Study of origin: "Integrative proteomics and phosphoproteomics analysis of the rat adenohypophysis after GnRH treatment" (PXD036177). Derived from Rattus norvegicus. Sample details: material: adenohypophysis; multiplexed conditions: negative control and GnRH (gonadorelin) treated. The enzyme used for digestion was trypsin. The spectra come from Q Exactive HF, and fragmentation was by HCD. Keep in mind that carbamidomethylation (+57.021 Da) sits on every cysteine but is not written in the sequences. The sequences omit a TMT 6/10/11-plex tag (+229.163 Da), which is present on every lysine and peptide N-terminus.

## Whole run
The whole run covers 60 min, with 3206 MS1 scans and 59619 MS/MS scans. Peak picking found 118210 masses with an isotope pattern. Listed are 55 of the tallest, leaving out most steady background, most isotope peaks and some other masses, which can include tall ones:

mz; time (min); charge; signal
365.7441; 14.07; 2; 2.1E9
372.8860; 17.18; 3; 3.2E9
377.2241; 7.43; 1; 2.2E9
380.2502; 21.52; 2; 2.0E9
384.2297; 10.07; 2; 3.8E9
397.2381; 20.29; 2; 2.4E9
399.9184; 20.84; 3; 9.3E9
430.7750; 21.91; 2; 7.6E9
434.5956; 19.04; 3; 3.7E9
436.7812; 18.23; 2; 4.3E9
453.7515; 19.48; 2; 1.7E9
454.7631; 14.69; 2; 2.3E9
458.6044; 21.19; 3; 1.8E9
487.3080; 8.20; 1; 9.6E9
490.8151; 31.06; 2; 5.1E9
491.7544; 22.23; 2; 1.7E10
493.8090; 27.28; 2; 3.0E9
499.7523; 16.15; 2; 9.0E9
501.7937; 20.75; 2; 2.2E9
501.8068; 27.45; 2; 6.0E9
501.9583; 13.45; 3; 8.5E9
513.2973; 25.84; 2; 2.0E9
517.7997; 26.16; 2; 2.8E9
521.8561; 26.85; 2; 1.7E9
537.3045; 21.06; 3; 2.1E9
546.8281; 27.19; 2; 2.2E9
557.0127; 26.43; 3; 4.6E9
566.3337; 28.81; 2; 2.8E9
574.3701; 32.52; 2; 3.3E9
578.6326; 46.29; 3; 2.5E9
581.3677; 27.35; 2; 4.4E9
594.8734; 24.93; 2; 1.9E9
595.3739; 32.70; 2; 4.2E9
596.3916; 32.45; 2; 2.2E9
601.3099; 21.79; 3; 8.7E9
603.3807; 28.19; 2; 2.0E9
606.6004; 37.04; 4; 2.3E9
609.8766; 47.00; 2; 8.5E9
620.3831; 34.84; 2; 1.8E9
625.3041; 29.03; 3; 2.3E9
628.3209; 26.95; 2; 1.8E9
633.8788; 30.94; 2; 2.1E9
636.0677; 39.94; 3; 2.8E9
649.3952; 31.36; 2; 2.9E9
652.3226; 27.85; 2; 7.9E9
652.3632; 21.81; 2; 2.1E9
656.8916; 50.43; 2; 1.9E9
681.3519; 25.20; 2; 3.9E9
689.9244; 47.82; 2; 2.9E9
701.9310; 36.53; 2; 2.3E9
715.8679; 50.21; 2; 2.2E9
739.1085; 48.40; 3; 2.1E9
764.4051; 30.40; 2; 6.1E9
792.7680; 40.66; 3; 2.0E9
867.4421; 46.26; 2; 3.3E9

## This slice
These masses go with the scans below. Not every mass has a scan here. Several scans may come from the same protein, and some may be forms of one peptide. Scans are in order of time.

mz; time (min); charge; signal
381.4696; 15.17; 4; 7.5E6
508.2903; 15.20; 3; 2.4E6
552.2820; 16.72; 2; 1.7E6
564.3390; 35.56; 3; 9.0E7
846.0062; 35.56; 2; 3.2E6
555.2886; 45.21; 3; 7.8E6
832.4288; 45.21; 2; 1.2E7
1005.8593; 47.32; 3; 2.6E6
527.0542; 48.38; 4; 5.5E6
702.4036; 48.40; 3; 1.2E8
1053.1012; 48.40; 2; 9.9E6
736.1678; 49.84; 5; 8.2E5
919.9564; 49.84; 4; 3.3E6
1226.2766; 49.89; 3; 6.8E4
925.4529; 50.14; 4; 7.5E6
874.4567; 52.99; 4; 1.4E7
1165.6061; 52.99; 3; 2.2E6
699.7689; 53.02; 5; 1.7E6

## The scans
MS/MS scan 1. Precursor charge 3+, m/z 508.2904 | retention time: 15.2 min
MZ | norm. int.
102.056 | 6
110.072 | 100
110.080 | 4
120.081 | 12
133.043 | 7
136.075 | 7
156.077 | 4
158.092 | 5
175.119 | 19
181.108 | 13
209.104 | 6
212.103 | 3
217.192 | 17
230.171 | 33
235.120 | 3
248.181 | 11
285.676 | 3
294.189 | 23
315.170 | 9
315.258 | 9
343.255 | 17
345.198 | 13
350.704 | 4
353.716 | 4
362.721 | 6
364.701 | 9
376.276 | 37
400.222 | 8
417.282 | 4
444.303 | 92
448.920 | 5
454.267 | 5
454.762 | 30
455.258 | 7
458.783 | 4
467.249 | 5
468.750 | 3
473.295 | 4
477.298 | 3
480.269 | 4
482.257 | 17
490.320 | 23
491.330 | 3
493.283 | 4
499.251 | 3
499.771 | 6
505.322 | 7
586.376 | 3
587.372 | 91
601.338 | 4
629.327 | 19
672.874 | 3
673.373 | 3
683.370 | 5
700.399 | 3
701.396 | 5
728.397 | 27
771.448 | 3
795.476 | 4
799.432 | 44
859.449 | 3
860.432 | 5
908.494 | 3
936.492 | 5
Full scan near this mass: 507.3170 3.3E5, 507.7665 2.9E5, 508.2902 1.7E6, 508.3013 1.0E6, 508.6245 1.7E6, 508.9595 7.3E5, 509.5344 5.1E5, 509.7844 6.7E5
Peptide: DHFVAHPNK
How sure: confident, 99%
Source protein: Poly [ADP-ribose] polymerase (Parp3, A0A8I5ZLL0)
Peak labels:
* 110.072 = immonium H
* 120.081 = immonium F
* 181.108 = internal AH-CO
* 209.104 = internal AH
* 212.103 = internal PN
* 230.171 = whole tag
* 235.120 = internal HP
* 285.676 = y3-NH3²⁺
* 294.189 = y3²⁺
* 315.170 = b3²⁺
* 345.198 = b1
* 362.721 = y4²⁺
* 364.701 = b4²⁺
* 376.276 = y1
* 400.222 = b5²⁺
* 454.267 = a2
* 468.750 = b6²⁺
* 473.295 = y2-NH3
* 482.257 = b2
* 490.320 = y2
* 587.372 = y3
* 601.338 = a3
* 629.327 = b3
* 700.399 = a4
* 728.397 = b4
* 795.476 = y5
* 799.432 = b5
* 908.494 = a6
* 936.492 = b6

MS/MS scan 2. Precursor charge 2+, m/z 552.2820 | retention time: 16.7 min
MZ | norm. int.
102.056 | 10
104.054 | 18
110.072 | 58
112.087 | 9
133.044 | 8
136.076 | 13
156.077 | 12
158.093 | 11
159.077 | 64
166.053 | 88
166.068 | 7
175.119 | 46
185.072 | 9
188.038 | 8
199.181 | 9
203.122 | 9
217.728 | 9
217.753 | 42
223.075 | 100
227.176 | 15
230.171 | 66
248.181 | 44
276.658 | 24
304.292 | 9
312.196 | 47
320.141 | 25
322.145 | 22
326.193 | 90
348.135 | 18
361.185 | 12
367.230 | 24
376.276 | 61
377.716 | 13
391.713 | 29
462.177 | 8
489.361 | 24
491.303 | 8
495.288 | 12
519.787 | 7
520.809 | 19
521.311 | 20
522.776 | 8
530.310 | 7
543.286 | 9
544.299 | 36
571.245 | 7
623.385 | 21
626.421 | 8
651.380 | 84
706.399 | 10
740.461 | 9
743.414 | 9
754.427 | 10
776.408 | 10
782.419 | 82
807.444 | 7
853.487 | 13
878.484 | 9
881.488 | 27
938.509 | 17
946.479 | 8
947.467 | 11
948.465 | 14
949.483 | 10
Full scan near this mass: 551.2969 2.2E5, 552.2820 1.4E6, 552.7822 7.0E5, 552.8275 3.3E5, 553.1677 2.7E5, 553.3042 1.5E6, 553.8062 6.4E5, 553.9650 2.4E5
Peptide: HQGVMVGM(+15.99)
How sure: confident, 99%
Source protein: Actin, cytoplasmic 2 (Actg1, P63259) (or a close relative)
Peak labels:
* 102.056 = y1-CH4SO
* 104.054 = immonium M
* 110.072 = immonium H
* 159.077 = y2-CH4SO
* 166.053 = y1
* 223.075 = y2
* 230.171 = whole tag
* 322.145 = y3
* 326.193 = b4²⁺
* 367.230 = b1
* 391.713 = b5²⁺
* 495.288 = b2
* 623.385 = a4
* 651.380 = b4
* 754.427 = a5
* 782.419 = b5
* 881.488 = b6
* 938.509 = b7

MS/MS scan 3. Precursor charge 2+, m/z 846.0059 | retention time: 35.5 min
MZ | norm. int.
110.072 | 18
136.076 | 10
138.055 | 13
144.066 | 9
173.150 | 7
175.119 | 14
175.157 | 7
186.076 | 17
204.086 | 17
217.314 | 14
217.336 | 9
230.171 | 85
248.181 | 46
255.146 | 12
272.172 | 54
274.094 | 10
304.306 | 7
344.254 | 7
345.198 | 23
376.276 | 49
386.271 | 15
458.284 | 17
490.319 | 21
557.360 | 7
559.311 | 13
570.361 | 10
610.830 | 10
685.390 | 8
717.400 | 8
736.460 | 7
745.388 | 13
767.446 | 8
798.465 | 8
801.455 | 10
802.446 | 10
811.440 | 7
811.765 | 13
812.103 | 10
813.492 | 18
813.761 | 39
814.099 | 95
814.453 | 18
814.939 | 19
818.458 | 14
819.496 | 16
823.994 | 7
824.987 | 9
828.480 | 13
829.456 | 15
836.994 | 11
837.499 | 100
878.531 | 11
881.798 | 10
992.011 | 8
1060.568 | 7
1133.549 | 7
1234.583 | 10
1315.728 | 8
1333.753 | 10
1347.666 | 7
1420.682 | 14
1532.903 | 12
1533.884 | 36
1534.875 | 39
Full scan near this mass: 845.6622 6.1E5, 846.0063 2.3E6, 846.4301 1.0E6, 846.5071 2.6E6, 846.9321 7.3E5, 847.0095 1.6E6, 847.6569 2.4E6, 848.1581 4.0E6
Peptide: RQGLEQFINK
How sure: probable, 90%
Source protein: RCG36369, isoform CRA_b (rCG_36369, A6IQ98)
Peak labels:
* 230.171 = whole tag
* 376.276 = y1
* 386.271 = b1
* 490.319 = y2
* 836.994 = prec-H2O²⁺
* 837.499 = prec-NH3²⁺
* 878.531 = y5
* 1315.728 = b9

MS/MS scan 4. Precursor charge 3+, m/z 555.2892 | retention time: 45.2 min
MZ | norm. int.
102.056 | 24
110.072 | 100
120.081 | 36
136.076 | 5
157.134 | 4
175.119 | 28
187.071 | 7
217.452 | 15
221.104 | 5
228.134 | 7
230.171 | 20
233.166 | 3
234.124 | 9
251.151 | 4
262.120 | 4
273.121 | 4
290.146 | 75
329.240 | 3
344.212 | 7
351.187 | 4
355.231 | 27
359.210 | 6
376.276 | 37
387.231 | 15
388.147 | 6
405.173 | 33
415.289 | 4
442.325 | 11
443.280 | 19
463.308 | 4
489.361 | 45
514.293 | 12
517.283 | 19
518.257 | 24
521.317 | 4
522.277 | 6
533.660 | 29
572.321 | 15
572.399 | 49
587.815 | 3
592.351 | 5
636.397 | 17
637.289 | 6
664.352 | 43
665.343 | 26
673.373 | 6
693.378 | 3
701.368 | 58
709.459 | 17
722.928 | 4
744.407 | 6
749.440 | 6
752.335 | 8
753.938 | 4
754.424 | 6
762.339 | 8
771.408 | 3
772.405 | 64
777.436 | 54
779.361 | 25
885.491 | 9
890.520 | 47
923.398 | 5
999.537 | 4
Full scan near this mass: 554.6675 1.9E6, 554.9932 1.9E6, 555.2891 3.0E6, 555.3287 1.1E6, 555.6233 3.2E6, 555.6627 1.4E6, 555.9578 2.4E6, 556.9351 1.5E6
Peptide: NVEEAINFIN(+0.98)DR
How sure: confident, 99%
Source protein: Aldehyde dehydrogenase family 3 member A2 (Aldh3a2, P30839)
Peak labels:
* 102.056 = immonium E
* 120.081 = immonium F
* 175.119 = y1
* 230.171 = whole tag
* 273.121 = y2-NH3
* 290.146 = y2
* 344.212 = b1
* 388.147 = y3-NH3
* 405.173 = y3
* 415.289 = a2
* 443.280 = b2
* 518.257 = y4
* 572.321 = b3
* 673.373 = a4
* 701.368 = b4
* 744.407 = a5
* 762.339 = y6-NH3
* 772.405 = b5
* 779.361 = y6
* 885.491 = b6
* 999.537 = b7

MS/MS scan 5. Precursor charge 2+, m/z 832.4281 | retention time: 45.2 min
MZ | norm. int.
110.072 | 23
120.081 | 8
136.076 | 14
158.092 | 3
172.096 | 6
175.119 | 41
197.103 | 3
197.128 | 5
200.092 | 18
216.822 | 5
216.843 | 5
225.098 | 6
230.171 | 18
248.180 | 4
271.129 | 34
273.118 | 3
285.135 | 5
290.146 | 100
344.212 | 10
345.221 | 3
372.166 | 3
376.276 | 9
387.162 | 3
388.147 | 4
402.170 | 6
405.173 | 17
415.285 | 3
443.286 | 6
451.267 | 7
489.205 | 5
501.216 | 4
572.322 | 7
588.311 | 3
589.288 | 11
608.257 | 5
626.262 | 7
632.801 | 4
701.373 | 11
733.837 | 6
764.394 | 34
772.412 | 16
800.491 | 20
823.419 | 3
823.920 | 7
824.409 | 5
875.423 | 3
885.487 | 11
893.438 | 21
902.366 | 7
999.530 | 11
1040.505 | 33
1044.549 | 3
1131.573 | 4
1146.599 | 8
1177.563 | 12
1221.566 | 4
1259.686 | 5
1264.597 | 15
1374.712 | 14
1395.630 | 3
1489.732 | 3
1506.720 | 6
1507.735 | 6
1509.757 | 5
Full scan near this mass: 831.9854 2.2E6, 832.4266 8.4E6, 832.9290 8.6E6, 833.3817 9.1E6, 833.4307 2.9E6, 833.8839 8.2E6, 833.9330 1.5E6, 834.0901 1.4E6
Same neutral mass as scan 4, at another charge and at about the same time. Recurring here: that scan's b3, b4, b5, b6, b7, y1, y2 and y3.
Peptide: NVEEAINFIN(+0.98)DR
How sure: confident, 99%
Source protein: Aldehyde dehydrogenase family 3 member A2 (Aldh3a2, P30839)
Peak labels:
* 120.081 = immonium F
* 158.092 = y1-NH3
* 175.119 = y1
* 230.171 = whole tag
* 273.118 = y2-NH3
* 290.146 = y2
* 344.212 = b1
* 387.162 = y3-H2O
* 388.147 = y3-NH3
* 405.173 = y3
* 415.285 = a2
* 443.286 = b2
* 572.322 = b3
* 701.373 = b4
* 772.412 = b5
* 823.419 = prec-H2O²⁺
* 823.920 = prec-NH3²⁺
* 875.423 = y7-NH3
* 885.487 = b6
* 999.530 = b7
* 1146.599 = b8
* 1221.566 = y10
* 1259.686 = b9
* 1374.712 = b10
* 1489.732 = b11

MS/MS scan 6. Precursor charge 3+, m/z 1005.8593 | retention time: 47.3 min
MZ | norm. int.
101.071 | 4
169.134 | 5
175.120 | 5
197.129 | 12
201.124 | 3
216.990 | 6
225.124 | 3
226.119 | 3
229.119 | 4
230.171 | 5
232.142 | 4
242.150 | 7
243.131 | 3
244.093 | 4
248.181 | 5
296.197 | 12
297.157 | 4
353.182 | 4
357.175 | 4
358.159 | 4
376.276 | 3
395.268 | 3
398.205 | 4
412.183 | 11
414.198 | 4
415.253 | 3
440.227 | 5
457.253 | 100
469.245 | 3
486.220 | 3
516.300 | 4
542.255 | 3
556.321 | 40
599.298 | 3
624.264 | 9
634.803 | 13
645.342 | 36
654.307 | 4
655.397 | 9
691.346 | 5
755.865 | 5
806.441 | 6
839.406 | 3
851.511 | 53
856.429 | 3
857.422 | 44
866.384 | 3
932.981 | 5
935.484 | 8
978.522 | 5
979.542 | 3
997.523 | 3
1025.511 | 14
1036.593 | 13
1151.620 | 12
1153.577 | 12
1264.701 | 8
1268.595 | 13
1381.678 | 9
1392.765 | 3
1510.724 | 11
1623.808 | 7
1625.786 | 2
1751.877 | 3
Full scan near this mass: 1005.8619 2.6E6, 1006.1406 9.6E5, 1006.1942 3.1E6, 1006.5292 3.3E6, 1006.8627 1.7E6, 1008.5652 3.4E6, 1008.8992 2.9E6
Peptide: GQTEPDPAQDIELQLDGQPVVVPQGR
How sure: confident, 99%
Source protein: Poly [ADP-ribose] polymerase (Parp3, A0A8I5ZLL0)
Peak labels:
* 101.071 = immonium Q
* 169.134 = internal PV-CO
* 175.120 = y1
* 197.129 = internal PV
* 201.124 = internal DI-CO
* 226.119 = internal QP
* 229.119 = internal DI
* 230.171 = whole tag
* 232.142 = y2
* 242.150 = internal LQ
* 244.093 = internal QD
* 296.197 = internal PVV
* 297.157 = internal PAQ
* 357.175 = internal QDI
* 358.159 = internal DIE
* 395.268 = internal PVVV
* 412.183 = internal DPAQ
* 414.198 = internal QLDG
* 415.253 = b2
* 440.227 = y4-NH3
* 457.253 = y4
* 486.220 = internal QDIE
* 516.300 = b3
* 556.321 = y5
* 624.264 = internal PDPAQD
* 645.342 = b4
* 654.307 = internal PAQDIE
* 655.397 = y6
* 839.406 = b6-H2O
* 851.511 = y8
* 857.422 = b6
* 997.523 = a8
* 1025.511 = b8
* 1036.593 = y10
* 1151.620 = y11
* 1153.577 = b9
* 1264.701 = y12
* 1268.595 = b10
* 1381.678 = b11
* 1392.765 = y13
* 1510.724 = b12
* 1623.808 = b13
* 1751.877 = b14

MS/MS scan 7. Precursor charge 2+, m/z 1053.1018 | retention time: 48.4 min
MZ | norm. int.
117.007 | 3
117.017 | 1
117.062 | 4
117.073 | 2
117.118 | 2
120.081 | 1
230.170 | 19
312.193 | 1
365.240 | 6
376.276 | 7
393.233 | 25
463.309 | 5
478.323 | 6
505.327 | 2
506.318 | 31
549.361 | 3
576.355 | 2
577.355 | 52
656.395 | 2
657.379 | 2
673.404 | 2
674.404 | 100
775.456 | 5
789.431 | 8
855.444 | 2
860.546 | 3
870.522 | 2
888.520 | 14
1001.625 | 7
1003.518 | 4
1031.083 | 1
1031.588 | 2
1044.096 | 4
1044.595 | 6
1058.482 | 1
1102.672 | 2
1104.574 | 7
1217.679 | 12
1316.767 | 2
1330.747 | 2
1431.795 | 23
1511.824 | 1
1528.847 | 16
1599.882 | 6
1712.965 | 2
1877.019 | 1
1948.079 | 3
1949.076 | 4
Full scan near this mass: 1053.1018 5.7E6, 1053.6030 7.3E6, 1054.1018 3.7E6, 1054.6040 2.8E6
Peptide: YIAPTILTDVDPNSK
How sure: confident, 99%
Source protein: Aldehyde dehydrogenase family 3 member A2 (Aldh3a2, P30839)
Peak labels:
* 230.170 = whole tag
* 312.193 = internal PTI
* 365.240 = a1
* 376.276 = y1
* 393.233 = b1
* 463.309 = y2
* 478.323 = a2
* 506.318 = b2
* 549.361 = a3
* 577.355 = b3
* 656.395 = b4-H2O
* 657.379 = y4-NH3
* 674.404 = b4
* 775.456 = b5
* 789.431 = y5
* 870.522 = b6-H2O
* 1001.625 = b7
* 1003.518 = y7
* 1044.096 = prec-H2O²⁺
* 1044.595 = prec-NH3²⁺
* 1102.672 = b8
* 1104.574 = y8
* 1316.767 = b10
* 1330.747 = y10
* 1431.795 = b11
* 1511.824 = y12-NH3
* 1528.847 = b12
* 1599.882 = y13
* 1712.965 = y14

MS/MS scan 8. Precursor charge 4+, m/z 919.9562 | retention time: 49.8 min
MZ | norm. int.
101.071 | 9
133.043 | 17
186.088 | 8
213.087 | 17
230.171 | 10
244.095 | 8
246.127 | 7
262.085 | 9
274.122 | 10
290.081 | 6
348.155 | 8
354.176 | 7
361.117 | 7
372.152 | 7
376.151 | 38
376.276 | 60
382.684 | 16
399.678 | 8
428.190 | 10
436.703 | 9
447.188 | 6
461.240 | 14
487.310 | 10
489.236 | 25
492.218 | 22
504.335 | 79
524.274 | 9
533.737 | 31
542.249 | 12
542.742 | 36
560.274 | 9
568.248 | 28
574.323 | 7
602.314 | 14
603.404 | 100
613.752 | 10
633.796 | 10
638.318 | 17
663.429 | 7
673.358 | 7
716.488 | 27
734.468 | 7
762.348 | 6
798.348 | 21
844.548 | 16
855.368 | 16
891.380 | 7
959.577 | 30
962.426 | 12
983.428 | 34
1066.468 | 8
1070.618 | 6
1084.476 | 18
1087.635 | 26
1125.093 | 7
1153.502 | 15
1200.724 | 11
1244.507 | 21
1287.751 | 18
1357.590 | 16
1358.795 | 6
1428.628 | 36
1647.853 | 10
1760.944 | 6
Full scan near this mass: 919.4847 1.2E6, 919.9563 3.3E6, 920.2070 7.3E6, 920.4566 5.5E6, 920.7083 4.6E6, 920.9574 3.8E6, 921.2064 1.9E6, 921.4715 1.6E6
Peptide: YMNCGQTCIAPDYILCEASLQDQIVQK
How sure: confident, 99%
Source protein: a variant or close relative of Aldehyde dehydrogenase family 3 member A2 (Aldh3a2, P30839)
Peak labels:
* 101.071 = immonium Q
* 133.043 = immonium C(cam)
* 186.088 = internal GQ
* 213.087 = internal PD
* 230.171 = whole tag
* 244.095 = internal QD
* 246.127 = internal CI-CO
* 262.085 = internal TC
* 274.122 = internal CI
* 290.081 = internal CE
* 361.117 = internal CEA
* 372.152 = internal QDQ
* 376.151 = internal PDY
* 376.276 = y1
* 447.188 = internal APDY
* 487.310 = y2-NH3
* 489.236 = internal PDYI
* 504.335 = y2
* 524.274 = b2
* 603.404 = y3
* 638.318 = b3
* 716.488 = y4
* 762.348 = internal PDYILC
* 798.348 = b4
* 844.548 = y5
* 855.368 = b5
* 959.577 = y6
* 983.428 = b6
* 1066.468 = b7-H2O
* 1084.476 = b7
* 1087.635 = y7
* 1125.093 = y17²⁺
* 1200.724 = y8
* 1244.507 = b8
* 1287.751 = y9
* 1357.590 = b9
* 1358.795 = y10
* 1428.628 = b10
* 1647.853 = y12
* 1760.944 = y13

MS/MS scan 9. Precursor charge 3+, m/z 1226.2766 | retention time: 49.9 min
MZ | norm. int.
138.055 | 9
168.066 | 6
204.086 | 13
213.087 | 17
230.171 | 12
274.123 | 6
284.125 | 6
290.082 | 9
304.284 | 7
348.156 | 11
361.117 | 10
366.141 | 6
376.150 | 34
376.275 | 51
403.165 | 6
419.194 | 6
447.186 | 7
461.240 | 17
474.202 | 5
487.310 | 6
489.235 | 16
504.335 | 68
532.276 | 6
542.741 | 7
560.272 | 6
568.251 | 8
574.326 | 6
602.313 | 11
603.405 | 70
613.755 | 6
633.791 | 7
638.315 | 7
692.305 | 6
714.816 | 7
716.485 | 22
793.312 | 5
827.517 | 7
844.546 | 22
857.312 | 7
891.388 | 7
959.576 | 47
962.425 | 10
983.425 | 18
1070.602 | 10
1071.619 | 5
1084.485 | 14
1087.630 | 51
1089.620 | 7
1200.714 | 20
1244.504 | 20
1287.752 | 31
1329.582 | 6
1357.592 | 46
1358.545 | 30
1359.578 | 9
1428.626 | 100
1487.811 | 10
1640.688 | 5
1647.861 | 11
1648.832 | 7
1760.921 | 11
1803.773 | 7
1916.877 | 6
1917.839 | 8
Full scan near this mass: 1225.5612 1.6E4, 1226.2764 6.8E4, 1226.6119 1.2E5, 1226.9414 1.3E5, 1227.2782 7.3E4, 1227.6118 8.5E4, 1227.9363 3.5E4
The same neutral mass as scan 8, in a different charge state and at about the same time. Recurring here: that scan's y4, y5, y6, y7, y8, y9, y12 and y13.
Peptide: YMNCGQTCIAPDYILCEASLQDQIVQK
How sure: confident, 99%
Source protein: a variant or close relative of Aldehyde dehydrogenase family 3 member A2 (Aldh3a2, P30839)
Peak labels:
* 213.087 = internal PD
* 230.171 = whole tag
* 274.123 = internal CI
* 284.125 = internal APD
* 290.082 = internal CE
* 361.117 = internal CEA
* 376.150 = internal PDY
* 376.275 = y1
* 403.165 = internal LCE
* 447.186 = internal APDY
* 474.202 = internal LCEA
* 487.310 = y2-NH3
* 489.235 = internal PDYI
* 504.335 = y2
* 603.405 = y3
* 638.315 = b3
* 716.485 = y4
* 827.517 = y5-NH3
* 844.546 = y5
* 959.576 = y6
* 983.425 = b6
* 1070.602 = y7-NH3
* 1084.485 = b7
* 1087.630 = y7
* 1200.714 = y8
* 1244.504 = b8
* 1287.752 = y9
* 1357.592 = b9
* 1428.626 = b10
* 1487.811 = y11
* 1640.688 = b12
* 1647.861 = y12
* 1760.921 = y13
* 1803.773 = b13
* 1916.877 = b14

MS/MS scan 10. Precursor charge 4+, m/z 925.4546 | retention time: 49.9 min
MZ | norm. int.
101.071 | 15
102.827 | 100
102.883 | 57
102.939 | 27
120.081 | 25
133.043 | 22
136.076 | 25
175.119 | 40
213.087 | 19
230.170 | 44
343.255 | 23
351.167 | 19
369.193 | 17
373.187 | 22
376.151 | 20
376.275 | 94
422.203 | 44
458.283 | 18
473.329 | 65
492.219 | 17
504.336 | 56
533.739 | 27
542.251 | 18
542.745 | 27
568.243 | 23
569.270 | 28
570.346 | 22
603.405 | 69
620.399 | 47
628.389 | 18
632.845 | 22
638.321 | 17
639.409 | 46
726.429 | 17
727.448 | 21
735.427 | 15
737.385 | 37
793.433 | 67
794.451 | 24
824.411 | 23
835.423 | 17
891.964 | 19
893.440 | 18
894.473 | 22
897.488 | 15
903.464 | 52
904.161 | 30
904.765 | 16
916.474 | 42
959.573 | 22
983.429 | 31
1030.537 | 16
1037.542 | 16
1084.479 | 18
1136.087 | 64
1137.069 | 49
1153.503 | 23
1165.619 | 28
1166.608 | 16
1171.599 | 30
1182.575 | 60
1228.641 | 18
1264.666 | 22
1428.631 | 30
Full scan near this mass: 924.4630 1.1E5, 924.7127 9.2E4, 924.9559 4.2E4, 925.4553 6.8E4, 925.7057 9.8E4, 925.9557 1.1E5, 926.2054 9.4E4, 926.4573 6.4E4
Peptide: YMNCGQTCIAPDYILCEASLQDQIVQK, carrying a sodium ion in place of a proton (+21.982 Da) at an undetermined site
How sure: possible, 40%
Source protein: a variant or close relative of Aldehyde dehydrogenase family 3 member A2 (Aldh3a2, P30839), if the peptide is right
Peak labels:
* 101.071 = immonium Q
* 133.043 = immonium C(cam)
* 136.076 = immonium Y
* 230.170 = whole tag
* 376.151 = internal PDY
* 376.275 = y1
* 504.336 = y2
* 603.405 = y3
* 638.321 = b3
* 835.423 = y12²⁺
* 891.964 = y13²⁺
* 959.573 = y6
* 983.429 = b6
* 1084.479 = b7
* 1136.087 = y17²⁺
* 1171.599 = y18²⁺
* 1428.631 = b10

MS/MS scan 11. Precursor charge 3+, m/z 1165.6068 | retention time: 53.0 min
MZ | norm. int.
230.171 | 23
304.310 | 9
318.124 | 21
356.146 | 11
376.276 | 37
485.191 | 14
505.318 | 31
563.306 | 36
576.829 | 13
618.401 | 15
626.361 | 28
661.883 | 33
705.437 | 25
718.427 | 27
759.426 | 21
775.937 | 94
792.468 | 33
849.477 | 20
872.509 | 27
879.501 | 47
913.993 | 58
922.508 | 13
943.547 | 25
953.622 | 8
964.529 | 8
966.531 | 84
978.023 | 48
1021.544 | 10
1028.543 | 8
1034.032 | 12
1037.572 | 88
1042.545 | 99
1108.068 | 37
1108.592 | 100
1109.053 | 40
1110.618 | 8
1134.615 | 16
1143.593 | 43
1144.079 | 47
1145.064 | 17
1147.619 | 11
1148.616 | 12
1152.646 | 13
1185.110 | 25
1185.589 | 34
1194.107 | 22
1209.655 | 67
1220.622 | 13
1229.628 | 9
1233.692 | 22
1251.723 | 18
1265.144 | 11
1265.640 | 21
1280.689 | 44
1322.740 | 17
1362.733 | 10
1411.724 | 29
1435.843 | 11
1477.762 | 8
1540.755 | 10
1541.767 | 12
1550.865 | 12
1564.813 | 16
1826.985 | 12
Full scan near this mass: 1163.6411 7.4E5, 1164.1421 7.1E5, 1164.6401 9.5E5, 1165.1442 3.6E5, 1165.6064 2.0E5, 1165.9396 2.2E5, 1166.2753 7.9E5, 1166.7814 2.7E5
Peptide: EKLCYVALDFEQEMATAASSSSLEK
How sure: confident, 98%
Source protein: Actin, cytoplasmic 2 (Actg1, P63259) (or a close relative)
Peak labels:
* 230.171 = whole tag
* 376.276 = y1
* 505.318 = y2
* 576.829 = b5²⁺
* 618.401 = y3
* 626.361 = b6²⁺
* 661.883 = b7²⁺
* 705.437 = y4
* 718.427 = b8²⁺
* 775.937 = b9²⁺
* 792.468 = y5
* 849.477 = b10²⁺
* 879.501 = y6
* 913.993 = b11²⁺
* 966.531 = y7
* 978.023 = b12²⁺
* 1034.032 = b13-NH3²⁺
* 1037.572 = y8
* 1042.545 = b13²⁺
* 1108.068 = b14²⁺
* 1108.592 = y9
* 1143.593 = b15²⁺
* 1152.646 = b5
* 1185.110 = b16-H2O²⁺
* 1185.589 = b16-NH3²⁺
* 1194.107 = b16²⁺
* 1209.655 = y10
* 1220.622 = b17-H2O²⁺
* 1229.628 = b17²⁺
* 1251.723 = b6
* 1265.144 = b18²⁺
* 1265.640 = b18²⁺ iso1
* 1280.689 = y11
* 1322.740 = b7
* 1411.724 = y12
* 1435.843 = b8
* 1550.865 = b9
* 1826.985 = b11

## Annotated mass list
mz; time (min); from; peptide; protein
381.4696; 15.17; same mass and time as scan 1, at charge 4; DHFVAHPNK; Parp3
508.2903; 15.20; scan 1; DHFVAHPNK; Parp3
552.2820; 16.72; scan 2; HQGVMVGM(+15.99); Actg1 (or a close relative)
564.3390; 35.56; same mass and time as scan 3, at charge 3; RQGLEQFINK; RCG36369, isoform CRA_b (A6IQ98)
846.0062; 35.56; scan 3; RQGLEQFINK; RCG36369, isoform CRA_b (A6IQ98)
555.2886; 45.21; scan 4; NVEEAINFIN(+0.98)DR; Aldh3a2
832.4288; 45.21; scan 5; NVEEAINFIN(+0.98)DR; Aldh3a2
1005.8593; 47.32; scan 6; GQTEPDPAQDIELQLDGQPVVVPQGR; Parp3
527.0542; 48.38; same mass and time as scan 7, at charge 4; YIAPTILTDVDPNSK; Aldh3a2
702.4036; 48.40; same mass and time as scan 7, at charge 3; YIAPTILTDVDPNSK; Aldh3a2
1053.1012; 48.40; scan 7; YIAPTILTDVDPNSK; Aldh3a2
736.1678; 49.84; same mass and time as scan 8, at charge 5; YMNCGQTCIAPDYILCEASLQDQIVQK; a variant or close relative of Aldh3a2
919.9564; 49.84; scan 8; YMNCGQTCIAPDYILCEASLQDQIVQK; a variant or close relative of Aldh3a2
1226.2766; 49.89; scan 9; YMNCGQTCIAPDYILCEASLQDQIVQK; a variant or close relative of Aldh3a2
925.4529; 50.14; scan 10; YMNCGQTCIAPDYILCEASLQDQIVQK with a sodium ion in place of a proton (+21.982 Da); the site is not settled (only a guess); a variant or close relative of Aldh3a2, if the peptide is right
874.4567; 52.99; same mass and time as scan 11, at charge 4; EKLCYVALDFEQEMATAASSSSLEK; Actg1 (or a close relative)
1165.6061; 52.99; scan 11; EKLCYVALDFEQEMATAASSSSLEK; Actg1 (or a close relative)
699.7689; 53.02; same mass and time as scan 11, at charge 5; EKLCYVALDFEQEMATAASSSSLEK; Actg1 (or a close relative)

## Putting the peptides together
- Scans 1 and 6: 2 peptides of Poly [ADP-ribose] polymerase (Parp3, A0A8I5ZLL0). These scans cover residues 138-146 and 466-491 of its 526 residues.
- Scans 2 and 11: 2 peptides of Actin, cytoplasmic 2 (Actg1, P63259). These scans cover residues 40-47 and 214-238 of its 375 residues. Each could also come from a close relative.
- Scans 4, 5, 7, 8 and 9: 3 peptides of Aldehyde dehydrogenase family 3 member A2 (Aldh3a2, P30839) or of its close relatives. Scan 10 may belong here too.